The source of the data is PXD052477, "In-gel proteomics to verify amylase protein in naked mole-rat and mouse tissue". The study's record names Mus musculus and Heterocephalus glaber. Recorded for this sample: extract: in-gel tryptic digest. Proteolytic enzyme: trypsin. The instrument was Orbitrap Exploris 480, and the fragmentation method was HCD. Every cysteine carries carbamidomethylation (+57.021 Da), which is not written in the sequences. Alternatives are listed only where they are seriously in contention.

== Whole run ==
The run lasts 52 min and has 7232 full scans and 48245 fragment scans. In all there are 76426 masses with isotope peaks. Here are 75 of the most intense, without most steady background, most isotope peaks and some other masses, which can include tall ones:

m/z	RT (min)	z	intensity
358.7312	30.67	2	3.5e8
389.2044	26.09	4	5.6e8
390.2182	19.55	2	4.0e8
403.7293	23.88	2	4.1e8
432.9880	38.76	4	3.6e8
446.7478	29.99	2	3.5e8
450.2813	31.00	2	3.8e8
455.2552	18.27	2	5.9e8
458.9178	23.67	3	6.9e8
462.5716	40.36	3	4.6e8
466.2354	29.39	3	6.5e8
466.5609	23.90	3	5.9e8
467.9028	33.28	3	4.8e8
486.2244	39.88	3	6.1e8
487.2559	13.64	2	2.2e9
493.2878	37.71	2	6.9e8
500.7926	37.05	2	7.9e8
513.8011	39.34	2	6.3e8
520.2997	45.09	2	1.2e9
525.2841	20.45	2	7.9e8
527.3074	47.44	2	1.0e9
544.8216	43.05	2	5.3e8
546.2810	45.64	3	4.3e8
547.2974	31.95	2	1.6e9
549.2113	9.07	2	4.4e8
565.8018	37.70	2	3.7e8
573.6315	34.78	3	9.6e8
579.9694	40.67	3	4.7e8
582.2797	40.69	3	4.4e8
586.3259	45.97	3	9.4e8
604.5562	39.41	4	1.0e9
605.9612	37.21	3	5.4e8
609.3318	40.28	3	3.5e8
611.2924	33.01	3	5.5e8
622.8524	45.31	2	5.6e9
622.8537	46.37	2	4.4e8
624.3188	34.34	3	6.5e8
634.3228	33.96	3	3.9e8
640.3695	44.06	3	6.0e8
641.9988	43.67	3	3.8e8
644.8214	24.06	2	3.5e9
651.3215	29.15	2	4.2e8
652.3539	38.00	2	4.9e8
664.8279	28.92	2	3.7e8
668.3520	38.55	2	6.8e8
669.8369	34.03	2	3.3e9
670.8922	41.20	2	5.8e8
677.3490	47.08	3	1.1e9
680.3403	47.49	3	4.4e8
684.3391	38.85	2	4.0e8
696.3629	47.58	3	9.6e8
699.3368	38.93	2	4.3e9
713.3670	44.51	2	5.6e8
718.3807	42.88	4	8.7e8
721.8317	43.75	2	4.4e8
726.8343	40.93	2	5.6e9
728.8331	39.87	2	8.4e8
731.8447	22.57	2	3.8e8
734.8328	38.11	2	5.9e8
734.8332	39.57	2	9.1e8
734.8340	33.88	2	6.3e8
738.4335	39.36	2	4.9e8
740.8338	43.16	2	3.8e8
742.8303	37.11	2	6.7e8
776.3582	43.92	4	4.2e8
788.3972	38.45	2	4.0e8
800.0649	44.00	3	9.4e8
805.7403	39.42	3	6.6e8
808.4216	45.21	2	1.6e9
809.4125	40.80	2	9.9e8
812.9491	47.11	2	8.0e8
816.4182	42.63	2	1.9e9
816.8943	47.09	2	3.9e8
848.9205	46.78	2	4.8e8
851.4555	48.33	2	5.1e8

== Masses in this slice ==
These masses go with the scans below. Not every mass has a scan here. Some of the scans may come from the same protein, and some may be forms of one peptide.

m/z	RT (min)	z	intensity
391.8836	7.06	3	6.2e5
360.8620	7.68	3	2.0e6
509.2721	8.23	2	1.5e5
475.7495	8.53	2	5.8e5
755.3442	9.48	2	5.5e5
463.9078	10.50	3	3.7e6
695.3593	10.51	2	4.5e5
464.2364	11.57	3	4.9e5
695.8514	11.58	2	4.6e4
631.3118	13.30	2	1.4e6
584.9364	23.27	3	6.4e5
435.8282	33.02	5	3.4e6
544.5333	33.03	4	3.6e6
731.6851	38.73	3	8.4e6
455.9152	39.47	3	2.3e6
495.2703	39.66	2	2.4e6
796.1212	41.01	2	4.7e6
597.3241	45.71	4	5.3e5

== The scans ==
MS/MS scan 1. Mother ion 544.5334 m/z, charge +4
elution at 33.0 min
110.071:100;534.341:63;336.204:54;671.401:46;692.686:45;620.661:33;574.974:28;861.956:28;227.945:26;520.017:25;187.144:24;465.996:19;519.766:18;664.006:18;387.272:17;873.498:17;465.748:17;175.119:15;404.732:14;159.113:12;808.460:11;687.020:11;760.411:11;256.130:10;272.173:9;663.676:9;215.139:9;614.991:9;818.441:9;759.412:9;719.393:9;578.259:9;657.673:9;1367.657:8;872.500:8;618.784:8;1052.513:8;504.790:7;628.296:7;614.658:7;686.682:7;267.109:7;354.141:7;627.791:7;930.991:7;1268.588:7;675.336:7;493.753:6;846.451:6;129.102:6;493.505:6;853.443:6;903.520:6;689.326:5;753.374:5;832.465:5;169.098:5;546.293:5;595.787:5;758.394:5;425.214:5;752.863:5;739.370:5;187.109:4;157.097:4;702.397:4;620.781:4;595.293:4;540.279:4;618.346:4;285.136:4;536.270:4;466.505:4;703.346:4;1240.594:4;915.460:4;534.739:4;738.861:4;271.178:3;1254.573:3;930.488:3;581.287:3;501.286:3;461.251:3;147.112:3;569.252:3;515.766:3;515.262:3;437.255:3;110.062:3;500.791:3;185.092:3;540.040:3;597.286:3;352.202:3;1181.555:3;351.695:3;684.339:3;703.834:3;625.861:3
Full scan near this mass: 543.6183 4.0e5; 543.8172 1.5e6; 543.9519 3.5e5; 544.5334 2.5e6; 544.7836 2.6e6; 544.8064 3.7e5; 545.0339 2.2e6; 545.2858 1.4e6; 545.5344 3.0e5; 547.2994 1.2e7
Peaks accounted for: {"y1 +R": 175.119, "y3 +VL": 387.272, "y4 +F": 534.341, "y5 +H": 671.401, "y5^2+": 336.204, "y6 +H": 808.460, "y6^2+": 404.732, "y8^2+ +SL": 504.790, "y10^2+ +LE": 625.861, "y14^2+": 818.441, "y15^2+ +S": 861.956, "y15^3+": 574.974, "y16^2+ +H": 930.488, "y16^3+": 620.661, "y16^4+": 465.748, "y17^3+ +E": 663.676, "y18^3+ +S": 692.686, "y18^4+": 519.766, "b2 +VS": 187.109, "b12": 1254.573, "b12^2+": 627.791, "b13 +L": 1367.657, "b13^2+": 684.339, "b14^2+ +H": 752.863, "y2-17": 271.178, "y15-17^2+": 853.443, "b2-18": 169.098, "b12-18^2+": 618.784, "a2": 159.113, "parent-17^4+": 540.279, "internal EH": 267.109, "internal HF": 285.136, "internal SEH": 354.141, "H immonium": 110.071, "y16^4+ M+1": 465.996, "y18^4+ M+1": 520.017, "b12^2+ M+1": 628.296, "y17^3+ M+1": 664.006, "y16^2+ M+1": 930.991}
Call: VSEHSGGRDLESLHHFVLR (0.99)
Source protein: protein disulfide-isomerase (Txndc5, A0AAX6T701, Heterocephalus glaber)

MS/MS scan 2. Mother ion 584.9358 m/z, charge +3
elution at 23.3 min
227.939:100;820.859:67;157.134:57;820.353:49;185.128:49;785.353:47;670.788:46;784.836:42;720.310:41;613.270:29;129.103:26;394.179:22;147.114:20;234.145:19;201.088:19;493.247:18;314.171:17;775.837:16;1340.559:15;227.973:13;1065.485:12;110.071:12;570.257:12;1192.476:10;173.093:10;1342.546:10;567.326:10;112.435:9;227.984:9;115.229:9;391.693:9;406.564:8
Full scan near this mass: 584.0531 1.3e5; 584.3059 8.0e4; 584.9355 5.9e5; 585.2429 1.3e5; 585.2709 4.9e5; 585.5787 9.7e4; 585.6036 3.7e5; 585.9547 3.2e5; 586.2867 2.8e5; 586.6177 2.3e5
Peaks accounted for: {"y1 +K": 147.114, "y2 +S": 234.145, "y3 +C": 394.179, "y4 +V": 493.247, "y9": 1065.485, "y10^2+ +C": 613.270, "y11 +D": 1340.559, "y11^2+": 670.788, "y12^2+ +V": 720.310, "y13^2+ +E": 784.836, "y14^2+ +A": 820.353, "b2 +IA": 185.128, "b3 +E": 314.171, "y1-18": 129.103, "y13-18^2+": 775.837, "a2": 157.134, "internal TA": 173.093, "internal AE": 201.088, "y14^2+ M+1": 820.859}
Call: IAEVDCTAERDVCSK (0.99)
Source protein: protein disulfide-isomerase (Txndc5, A0AAX6T701, Heterocephalus glaber)

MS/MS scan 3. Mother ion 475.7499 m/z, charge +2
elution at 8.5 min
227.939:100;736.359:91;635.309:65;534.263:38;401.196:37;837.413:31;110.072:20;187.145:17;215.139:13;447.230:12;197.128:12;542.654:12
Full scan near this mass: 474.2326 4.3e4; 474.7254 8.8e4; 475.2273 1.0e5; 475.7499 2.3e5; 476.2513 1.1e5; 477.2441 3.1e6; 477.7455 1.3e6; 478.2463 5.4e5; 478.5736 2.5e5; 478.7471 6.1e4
Peaks accounted for: {"y4": 447.230, "y5 +S": 534.263, "y6 +T": 635.309, "y7 +T": 736.359, "y8 +T": 837.413, "b2 +LT": 215.139, "b2-18": 197.128, "a2": 187.145}
Call: LTTTSGQSR (0.99)
Source protein: Liprin-alpha-2 (Ppfia2, Q8BSS9, Mus musculus)

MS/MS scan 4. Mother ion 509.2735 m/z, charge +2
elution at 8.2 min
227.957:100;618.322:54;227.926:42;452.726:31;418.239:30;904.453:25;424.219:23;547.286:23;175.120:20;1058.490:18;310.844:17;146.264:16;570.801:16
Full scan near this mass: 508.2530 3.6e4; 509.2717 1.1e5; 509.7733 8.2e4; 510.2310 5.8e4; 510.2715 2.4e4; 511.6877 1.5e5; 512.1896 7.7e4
Peaks accounted for: {"y1 +R": 175.120, "y3 +KD": 418.239, "y4 +E": 547.286, "y5 +A": 618.322, "y7^2+ +TQ": 424.219, "y8 +G": 904.453, "y8^2+": 452.726}
Call: LGTQAEKDR (0.99)
Source protein: Liprin-alpha-2 (Ppfia2, Q8BSS9, Mus musculus)

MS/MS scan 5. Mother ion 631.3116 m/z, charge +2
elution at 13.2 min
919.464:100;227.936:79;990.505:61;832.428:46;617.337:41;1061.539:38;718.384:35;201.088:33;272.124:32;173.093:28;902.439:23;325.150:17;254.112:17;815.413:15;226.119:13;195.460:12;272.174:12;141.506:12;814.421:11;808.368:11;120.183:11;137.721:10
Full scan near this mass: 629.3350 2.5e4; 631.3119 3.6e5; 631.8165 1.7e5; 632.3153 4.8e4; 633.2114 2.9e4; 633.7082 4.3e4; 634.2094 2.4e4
Peaks accounted for: {"y5": 617.337, "y6 +T": 718.384, "y7 +N": 832.428, "y8 +S": 919.464, "y9 +A": 990.505, "y10 +A": 1061.539, "b2 +EA": 201.088, "b3 +A": 272.124, "y7-18": 814.421, "y7-17": 815.413, "y8-17": 902.439, "b3-18": 254.112, "b4-18": 325.150, "a2": 173.093}
Call: EAAASNTNTLNR (0.99)
Source protein: Voltage-dependent calcium channel gamma-8 subunit (Cacng8, Q8VHW2, Mus musculus)

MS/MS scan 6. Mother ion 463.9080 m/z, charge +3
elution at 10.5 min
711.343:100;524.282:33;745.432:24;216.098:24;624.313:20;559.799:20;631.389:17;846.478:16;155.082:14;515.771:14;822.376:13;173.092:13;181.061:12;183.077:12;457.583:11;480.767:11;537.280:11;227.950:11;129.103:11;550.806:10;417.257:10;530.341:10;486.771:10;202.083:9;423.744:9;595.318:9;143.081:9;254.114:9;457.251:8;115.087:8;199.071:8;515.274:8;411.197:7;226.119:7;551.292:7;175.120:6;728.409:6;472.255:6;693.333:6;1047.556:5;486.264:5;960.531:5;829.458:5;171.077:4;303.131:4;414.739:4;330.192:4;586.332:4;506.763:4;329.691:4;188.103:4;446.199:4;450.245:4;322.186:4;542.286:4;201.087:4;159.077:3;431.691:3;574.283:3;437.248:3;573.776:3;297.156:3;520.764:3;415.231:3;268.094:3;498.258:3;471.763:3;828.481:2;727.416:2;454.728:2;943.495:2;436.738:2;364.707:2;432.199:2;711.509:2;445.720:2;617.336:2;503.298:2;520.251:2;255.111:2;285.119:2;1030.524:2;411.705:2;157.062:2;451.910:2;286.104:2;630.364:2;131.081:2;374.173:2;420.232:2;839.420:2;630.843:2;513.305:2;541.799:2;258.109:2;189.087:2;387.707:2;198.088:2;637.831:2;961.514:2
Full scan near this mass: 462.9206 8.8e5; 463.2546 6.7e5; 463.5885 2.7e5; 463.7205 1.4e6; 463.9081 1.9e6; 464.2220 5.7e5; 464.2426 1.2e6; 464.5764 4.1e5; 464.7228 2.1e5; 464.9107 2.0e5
Compared with scan 5, this peptide measures about 128.09 Da heavier. Recurring here: that scan's b2. Moved by the same mass: that scan's y5 to 745.432 (y6 here), y6 to 846.478 (y7 here), y7 to 960.531 (y8 here), y8 to 1047.556 (y9 here).
Peaks accounted for: {"y3 +NRK": 417.257, "y4 +L": 530.341, "y5 +T": 631.389, "y6 +N": 745.432, "y7 +T": 846.478, "y7^2+": 423.744, "y8 +N": 960.531, "y8^2+": 480.767, "y9 +S": 1047.556, "y9^2+": 524.282, "y10^2+ +A": 559.799, "y11^2+ +A": 595.318, "y12^2+ +A": 630.843, "b2 +EA": 201.087, "y1-18": 129.103, "y6-18": 727.416, "y6-17": 728.409, "y6-17^2+": 364.707, "y7-17": 829.458, "y7-18^2+": 414.739, "y7-17^2+": 415.231, "y8-17": 943.495, "y8-18^2+": 471.763, "y8-17^2+": 472.255, "y9-17": 1030.524, "y9-18^2+": 515.274, "y9-17^2+": 515.771, "y10-17^2+": 551.292, "b2-18": 183.077, "b3-18": 254.114, "a2": 173.092}
Call: EAAASNTNTLNRK (0.99)
Source protein: Voltage-dependent calcium channel gamma-8 subunit (Cacng8, Q8VHW2, Mus musculus)
Another precursor seems to contribute: SQSSSQFR, 2+, precursor 463.72. Ions: y1 175.120, b2 216.098, b3 303.131, y2 322.186, y3 450.245, y4 537.280, y5 624.313, y6 711.343

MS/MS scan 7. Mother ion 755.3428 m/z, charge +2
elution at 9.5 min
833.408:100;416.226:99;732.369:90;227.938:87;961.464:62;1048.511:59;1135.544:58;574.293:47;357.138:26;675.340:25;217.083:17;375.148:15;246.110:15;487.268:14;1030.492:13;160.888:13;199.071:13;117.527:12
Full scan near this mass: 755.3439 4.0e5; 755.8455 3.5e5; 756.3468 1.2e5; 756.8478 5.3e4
Peaks accounted for: {"y4": 416.226, "y5 +A": 487.268, "y6 +S": 574.293, "y7 +T": 675.340, "y8 +G": 732.369, "y9 +T": 833.408, "y10 +Q": 961.464, "y11 +S": 1048.511, "y12 +S": 1135.544, "b3 +TGS": 246.110, "b4 +E": 375.148, "y11-18": 1030.492, "b4-18": 357.138, "internal SE-18": 199.071, "internal SE": 217.083}
Call: TGSESSQTGTSAPSGR (0.99)
Source protein: Eukaryotic translation initiation factor 4B (GW7_10820, G5BJ43, Heterocephalus glaber)

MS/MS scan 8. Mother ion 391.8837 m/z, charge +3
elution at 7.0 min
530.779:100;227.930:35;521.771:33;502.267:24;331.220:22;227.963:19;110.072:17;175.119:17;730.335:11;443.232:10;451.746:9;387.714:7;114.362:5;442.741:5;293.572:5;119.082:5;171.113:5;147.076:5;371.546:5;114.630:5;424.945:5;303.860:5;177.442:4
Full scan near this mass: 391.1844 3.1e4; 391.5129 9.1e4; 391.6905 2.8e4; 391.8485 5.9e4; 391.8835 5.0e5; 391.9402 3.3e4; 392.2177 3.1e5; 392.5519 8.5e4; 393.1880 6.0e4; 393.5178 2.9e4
Relative to scan 4, the neutral mass is about 156.10 Da heavier. Recurring here: that scan's y1. Shifted by that mass, divided by the ion's charge: that scan's y7^2+ to 502.267 (y8^2+ here), y8^2+ to 530.779 (y9^2+ here).
Peaks accounted for: {"y1 +R": 175.119, "y2 +R": 331.220, "y6^2+": 387.714, "y7^2+ +Q": 451.746, "y8^2+ +T": 502.267, "y9^2+ +G": 530.779, "b2 +LG": 171.113, "y7-18^2+": 442.741, "y7-17^2+": 443.232, "y9-18^2+": 521.771}
Call: LGTQAEKDRR (0.99)
Source protein: Liprin-alpha-2 (Ppfia2, Q8BSS9, Mus musculus)

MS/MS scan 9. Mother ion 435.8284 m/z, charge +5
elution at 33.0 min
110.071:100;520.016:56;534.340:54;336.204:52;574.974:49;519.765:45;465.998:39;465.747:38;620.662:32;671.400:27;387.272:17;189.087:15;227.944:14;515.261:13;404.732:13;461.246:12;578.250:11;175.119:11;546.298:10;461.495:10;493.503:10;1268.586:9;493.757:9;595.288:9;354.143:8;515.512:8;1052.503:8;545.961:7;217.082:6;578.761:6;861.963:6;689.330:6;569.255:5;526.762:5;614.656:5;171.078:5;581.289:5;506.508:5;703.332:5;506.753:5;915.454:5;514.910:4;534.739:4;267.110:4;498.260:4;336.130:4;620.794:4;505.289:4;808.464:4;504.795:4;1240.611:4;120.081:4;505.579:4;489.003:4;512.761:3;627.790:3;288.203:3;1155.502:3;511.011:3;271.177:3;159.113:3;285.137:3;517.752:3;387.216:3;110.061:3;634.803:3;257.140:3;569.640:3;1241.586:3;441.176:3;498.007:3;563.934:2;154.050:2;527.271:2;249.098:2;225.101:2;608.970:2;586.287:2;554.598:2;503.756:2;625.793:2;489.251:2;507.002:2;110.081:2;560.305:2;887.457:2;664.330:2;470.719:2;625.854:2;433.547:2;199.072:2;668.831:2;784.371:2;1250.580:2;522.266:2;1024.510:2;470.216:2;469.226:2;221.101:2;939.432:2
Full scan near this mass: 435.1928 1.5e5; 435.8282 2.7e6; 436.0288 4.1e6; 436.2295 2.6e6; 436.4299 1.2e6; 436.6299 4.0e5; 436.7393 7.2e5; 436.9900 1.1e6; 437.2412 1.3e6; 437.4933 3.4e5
Same neutral mass as scan 1, in a different charge state and at about the same time. Recurring here: that scan's y5^2+, y6, y6^2+, y8^2+, y10^2+, y15^2+, y15^3+ and y16^3+.
Peaks accounted for: {"y1 +R": 175.119, "y2 +L": 288.203, "y3 +V": 387.272, "y4 +F": 534.340, "y5 +H": 671.400, "y5^2+": 336.204, "y6 +H": 808.464, "y6^2+": 404.732, "y8^2+ +SL": 504.795, "y10^2+ +LE": 625.854, "y14^3+": 545.961, "y15^2+ +S": 861.963, "y15^3+": 574.974, "y16^3+ +H": 620.662, "b12^2+": 627.790, "y2-17": 271.177, "y9-18^2+": 560.305, "a2": 159.113, "internal SE-28": 189.087, "internal SE-18": 199.072, "internal SE": 217.082, "internal EH-18": 249.098, "internal HF-28": 257.140, "internal EH": 267.110, "internal HF": 285.137, "internal SEH-18": 336.130, "internal SEH": 354.143, "internal SEHS": 441.176, "H immonium": 110.071, "F immonium": 120.081, "y14^3+ M+1": 546.298}
Call: VSEHSGGRDLESLHHFVLR (0.99)
Source protein: protein disulfide-isomerase (Txndc5, A0AAX6T701, Heterocephalus glaber)

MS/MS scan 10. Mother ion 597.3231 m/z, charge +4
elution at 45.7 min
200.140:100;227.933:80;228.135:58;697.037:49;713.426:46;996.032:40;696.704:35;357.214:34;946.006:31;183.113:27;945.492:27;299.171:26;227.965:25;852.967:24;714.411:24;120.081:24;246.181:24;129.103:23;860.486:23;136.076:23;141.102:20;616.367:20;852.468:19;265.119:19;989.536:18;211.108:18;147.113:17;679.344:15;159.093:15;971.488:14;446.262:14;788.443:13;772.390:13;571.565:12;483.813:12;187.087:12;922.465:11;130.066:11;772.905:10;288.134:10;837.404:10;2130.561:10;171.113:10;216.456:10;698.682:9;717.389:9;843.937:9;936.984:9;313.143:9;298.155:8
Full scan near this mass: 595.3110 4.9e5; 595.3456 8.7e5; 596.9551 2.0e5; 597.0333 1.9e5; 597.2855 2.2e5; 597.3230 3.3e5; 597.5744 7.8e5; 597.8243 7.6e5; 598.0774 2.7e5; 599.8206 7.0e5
Peaks accounted for: {"y1 +K": 147.113, "y2 +V": 246.181, "y4 +AE": 446.262, "y6 +GL": 616.367, "y7 +P": 713.426, "y7^2+": 357.214, "y8 +F": 860.486, "y9 +E": 989.536, "y15^2+": 852.468, "y17^2+ +TW": 996.032, "y18^3+ +P": 696.704, "b2 +NL": 228.135, "b3 +A": 299.171, "y1-18": 129.103, "y13-18^2+": 714.411, "y16-17^2+": 936.984, "b2-17": 211.108, "a2": 200.140, "internal GL": 171.113, "internal TW": 288.134, "F immonium": 120.081, "W immonium": 159.093, "y18^3+ M+1": 697.037, "y15^2+ M+1": 852.967}
Call: NLAPTWEELSKKEFPGLAEVK (0.99)
Source protein: protein disulfide-isomerase (Txndc5, A0AAX6T701, Heterocephalus glaber)

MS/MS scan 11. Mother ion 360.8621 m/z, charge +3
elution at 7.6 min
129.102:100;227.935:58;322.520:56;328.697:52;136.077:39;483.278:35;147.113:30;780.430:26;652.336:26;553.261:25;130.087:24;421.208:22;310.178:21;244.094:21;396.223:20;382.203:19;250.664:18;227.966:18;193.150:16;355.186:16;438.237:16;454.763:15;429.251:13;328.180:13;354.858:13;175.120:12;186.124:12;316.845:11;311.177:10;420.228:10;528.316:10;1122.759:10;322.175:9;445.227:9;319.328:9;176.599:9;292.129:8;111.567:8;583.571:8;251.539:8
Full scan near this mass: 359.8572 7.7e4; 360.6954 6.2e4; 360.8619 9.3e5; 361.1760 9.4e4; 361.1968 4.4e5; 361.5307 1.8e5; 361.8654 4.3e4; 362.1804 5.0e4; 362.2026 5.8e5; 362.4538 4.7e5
Peaks accounted for: {"y1 +K": 147.113, "y2 +Y": 310.178, "y3 +Q": 438.237, "y4 +D": 553.261, "y5 +V": 652.336, "y6 +K": 780.430, "y7^2+ +K": 454.763, "y8^2+ +G": 483.278, "y8^3+": 322.520, "b4": 429.251, "b5 +V": 528.316, "b6^2+ +D": 322.175, "y1-18": 129.102, "y1-17": 130.087, "y3-18": 420.228, "y3-17": 421.208, "y6-17^2+": 382.203, "parent-18^3+": 354.858, "parent-17^3+": 355.186, "internal GK": 186.124, "internal DQ": 244.094, "internal QY": 292.129, "Y immonium": 136.077}
Call: DGKKVDQYK (0.99)
Source protein: protein disulfide-isomerase (Txndc5, A0AAX6T701, Heterocephalus glaber)

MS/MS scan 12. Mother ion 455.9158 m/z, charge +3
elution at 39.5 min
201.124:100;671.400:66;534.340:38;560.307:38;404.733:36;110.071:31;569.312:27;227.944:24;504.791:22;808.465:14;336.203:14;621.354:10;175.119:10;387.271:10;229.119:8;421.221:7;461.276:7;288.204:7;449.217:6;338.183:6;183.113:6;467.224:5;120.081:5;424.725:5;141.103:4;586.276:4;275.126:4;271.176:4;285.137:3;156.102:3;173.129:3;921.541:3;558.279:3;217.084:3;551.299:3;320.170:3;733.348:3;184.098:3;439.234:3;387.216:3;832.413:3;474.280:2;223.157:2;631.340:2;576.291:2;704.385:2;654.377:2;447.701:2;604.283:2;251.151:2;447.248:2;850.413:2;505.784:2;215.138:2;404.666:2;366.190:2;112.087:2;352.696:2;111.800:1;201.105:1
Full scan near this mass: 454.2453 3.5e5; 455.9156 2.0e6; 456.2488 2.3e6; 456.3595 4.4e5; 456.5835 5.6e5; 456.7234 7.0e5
Relative to scan 1, the neutral mass is about 809.38 Da lighter. Shared peaks include scan 1's y1, y3, y4, y5, y5^2+, y6, y6^2+ and y8^2+. Shifted by that mass: scan 1's b13 to 558.279 (b5 here).
Peaks accounted for: {"y1 +R": 175.119, "y2 +L": 288.204, "y3 +V": 387.271, "y4 +F": 534.340, "y5 +H": 671.400, "y5^2+": 336.203, "y6 +H": 808.465, "y6^2+": 404.733, "y7 +L": 921.541, "y7^2+": 461.276, "y8^2+ +S": 504.791, "y9^2+ +E": 569.312, "b2 +DL": 229.119, "b5 +ESL": 558.279, "y2-17": 271.176, "y5-17": 654.377, "y9-18^2+": 560.307, "a2": 201.124, "internal ES": 217.084, "internal LH-28": 223.157, "internal LH": 251.151, "internal HH": 275.126, "internal HF": 285.137, "internal SLH-18": 320.170, "internal SLH": 338.183, "internal ESLH": 467.224, "H immonium": 110.071, "R-17 immonium": 112.087, "F immonium": 120.081}
Call: DLESLHHFVLR (0.99)
Source protein: protein disulfide-isomerase (Txndc5, A0AAX6T701, Heterocephalus glaber)

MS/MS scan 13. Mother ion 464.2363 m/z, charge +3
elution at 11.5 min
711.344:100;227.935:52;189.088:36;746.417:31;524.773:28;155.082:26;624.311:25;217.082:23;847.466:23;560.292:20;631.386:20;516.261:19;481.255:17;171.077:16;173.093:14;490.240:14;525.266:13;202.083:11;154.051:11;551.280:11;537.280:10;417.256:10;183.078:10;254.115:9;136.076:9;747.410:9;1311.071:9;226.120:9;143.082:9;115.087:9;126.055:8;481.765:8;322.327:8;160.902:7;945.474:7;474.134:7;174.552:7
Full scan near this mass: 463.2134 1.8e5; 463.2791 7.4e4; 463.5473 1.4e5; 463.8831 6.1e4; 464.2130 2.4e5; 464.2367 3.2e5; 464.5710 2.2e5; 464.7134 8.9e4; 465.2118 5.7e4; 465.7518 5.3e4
Relative to scan 6, this peptide measures about 0.98 Da heavier. The peaks in common include that scan's y3 and y5. Shifted by that mass, divided by the ion's charge: that scan's y6 to 746.417, y7 to 847.466, y8^2+ to 481.255, y9^2+ to 524.773, y10^2+ to 560.292.
Peaks accounted for: {"y3 +NRK": 417.256, "y5 +TL": 631.386, "y6 +N(deam)": 746.417, "y7 +T": 847.466, "y8^2+ +N": 481.255, "y9^2+ +S": 524.773, "y10^2+ +A": 560.292, "y9-17^2+": 516.261, "y10-18^2+": 551.280, "b2-18": 183.078, "b3-18": 254.115, "a2": 173.093}
Call: EAAASNTN(deam)TLNRK (0.99)
Source protein: Voltage-dependent calcium channel gamma-8 subunit (Cacng8, Q8VHW2, Mus musculus)

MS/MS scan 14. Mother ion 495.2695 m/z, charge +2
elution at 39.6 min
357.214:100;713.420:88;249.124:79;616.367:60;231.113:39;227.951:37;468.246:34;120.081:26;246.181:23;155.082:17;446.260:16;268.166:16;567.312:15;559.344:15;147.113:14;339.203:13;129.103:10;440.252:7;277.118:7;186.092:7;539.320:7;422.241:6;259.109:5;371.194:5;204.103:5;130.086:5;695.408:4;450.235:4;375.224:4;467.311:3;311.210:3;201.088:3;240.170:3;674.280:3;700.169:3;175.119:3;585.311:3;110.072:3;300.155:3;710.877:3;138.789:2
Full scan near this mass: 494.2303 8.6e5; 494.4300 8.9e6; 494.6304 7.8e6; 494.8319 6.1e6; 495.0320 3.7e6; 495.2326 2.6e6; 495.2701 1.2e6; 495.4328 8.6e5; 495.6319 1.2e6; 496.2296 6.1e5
Against scan 10, the neutral mass is about 1396.74 Da lighter. Recurring here: that scan's y1, y2, y4, y6, y7 and y7^2+.
Peaks accounted for: {"y1 +K": 147.113, "y2 +V": 246.181, "y3 +E": 375.224, "y4 +A": 446.260, "y5 +L": 559.344, "y6 +G": 616.367, "y7 +P": 713.420, "y7^2+": 357.214, "b2 +EF": 277.118, "y1-18": 129.103, "y1-17": 130.086, "y7-18": 695.408, "b2-18": 259.109, "a2": 249.124, "internal PG": 155.082, "internal AE": 201.088, "internal PGL": 268.166, "internal AEV": 300.155, "internal PGLA": 339.203, "internal GLAE": 371.194, "internal PGLAE": 468.246, "internal PGLAEV": 567.312, "F immonium": 120.081}
Call: EFPGLAEVK (0.99)
Source protein: protein disulfide-isomerase (Txndc5, A0AAX6T701, Heterocephalus glaber)

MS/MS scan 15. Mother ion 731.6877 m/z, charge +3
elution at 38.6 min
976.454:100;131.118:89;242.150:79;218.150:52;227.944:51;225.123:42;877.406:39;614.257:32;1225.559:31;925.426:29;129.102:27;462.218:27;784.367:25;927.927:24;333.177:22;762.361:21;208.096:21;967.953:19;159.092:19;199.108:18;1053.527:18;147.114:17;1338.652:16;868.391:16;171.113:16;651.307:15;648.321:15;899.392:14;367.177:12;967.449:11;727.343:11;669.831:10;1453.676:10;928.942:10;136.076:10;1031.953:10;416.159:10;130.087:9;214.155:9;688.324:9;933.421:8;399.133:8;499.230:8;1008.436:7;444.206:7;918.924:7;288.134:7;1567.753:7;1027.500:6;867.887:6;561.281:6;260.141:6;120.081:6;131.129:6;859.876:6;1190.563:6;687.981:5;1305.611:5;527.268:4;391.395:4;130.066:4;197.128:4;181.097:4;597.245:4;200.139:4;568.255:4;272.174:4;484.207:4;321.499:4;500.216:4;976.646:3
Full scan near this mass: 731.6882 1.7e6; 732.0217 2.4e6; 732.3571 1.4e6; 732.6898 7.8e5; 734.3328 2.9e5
Peaks accounted for: {"y1 +K": 147.114, "y2 +A": 218.150, "y3 +D": 333.177, "y4 +E": 462.218, "y5 +V": 561.281, "y6 +S": 648.321, "y7 +N": 762.361, "y8 +Y": 925.426, "y9 +K": 1053.527, "y9^2+": 527.268, "y11 +GD": 1225.559, "y12 +L": 1338.652, "y12^2+": 669.831, "y13 +D": 1453.676, "y13^2+": 727.343, "y14^2+ +N": 784.367, "y15^2+ +W": 877.406, "y16^2+ +T": 927.927, "y17^2+ +P": 976.454, "y17^3+": 651.307, "b2 +LQ": 242.150, "y1-18": 129.102, "y1-17": 130.087, "y2-18": 200.139, "y4-18": 444.206, "y15-18^2+": 868.391, "y16-18^2+": 918.924, "y17-18^2+": 967.449, "y17-17^2+": 967.953, "b2-17": 225.123, "a2": 214.155, "internal LG": 171.113, "internal PT-18": 181.097, "internal PT": 199.108, "internal TW-28": 260.141, "internal TW": 288.134, "internal WND": 416.159, "internal PTWN": 499.230, "internal PTWND": 614.257, "Y immonium": 136.076, "W immonium": 159.092}
Call: LQPTWNDLGDKYNSVEDAK (0.99)
Source protein: protein disulfide-isomerase (Txndc5, A0AAX6T701, Heterocephalus glaber)

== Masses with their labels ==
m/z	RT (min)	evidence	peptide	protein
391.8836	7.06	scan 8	LGTQAEKDRR	Ppfia2
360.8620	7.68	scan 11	DGKKVDQYK	Txndc5
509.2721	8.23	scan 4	LGTQAEKDR	Ppfia2
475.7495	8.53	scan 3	LTTTSGQSR	Ppfia2
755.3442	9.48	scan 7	TGSESSQTGTSAPSGR	Eukaryotic translation initiation factor 4B (G5BJ43)
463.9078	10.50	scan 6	EAAASNTNTLNRK	Cacng8
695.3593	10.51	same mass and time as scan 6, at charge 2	EAAASNTNTLNRK	Cacng8
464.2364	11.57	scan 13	EAAASNTN(deam)TLNRK	Cacng8
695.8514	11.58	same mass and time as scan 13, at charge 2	EAAASNTN(deam)TLNRK	Cacng8
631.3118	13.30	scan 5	EAAASNTNTLNR	Cacng8
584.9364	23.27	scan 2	IAEVDCTAERDVCSK	Txndc5
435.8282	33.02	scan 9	VSEHSGGRDLESLHHFVLR	Txndc5
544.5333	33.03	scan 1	VSEHSGGRDLESLHHFVLR	Txndc5
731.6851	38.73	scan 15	LQPTWNDLGDKYNSVEDAK	Txndc5
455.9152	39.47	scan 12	DLESLHHFVLR	Txndc5
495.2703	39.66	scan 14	EFPGLAEVK	Txndc5
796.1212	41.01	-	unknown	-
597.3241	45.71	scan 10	NLAPTWEELSKKEFPGLAEVK	Txndc5

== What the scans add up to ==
- Scans 1, 2, 9, 10, 11, 12, 14 and 15: 7 peptides of protein disulfide-isomerase (Txndc5, A0AAX6T701, Heterocephalus glaber). These scans cover residues 23-41, 198-206, 285-320 and 338-356 of its 362 residues.
- Scans 3, 4 and 8: 3 peptides of Liprin-alpha-2 (Ppfia2, Q8BSS9, Mus musculus). These scans cover residues 868-877 and 1225-1233 of its 1257 residues.
- Scans 5, 6 and 13: 2 peptides of Voltage-dependent calcium channel gamma-8 subunit (Cacng8, Q8VHW2, Mus musculus). These scans cover residues 407-419 of its 423 residues.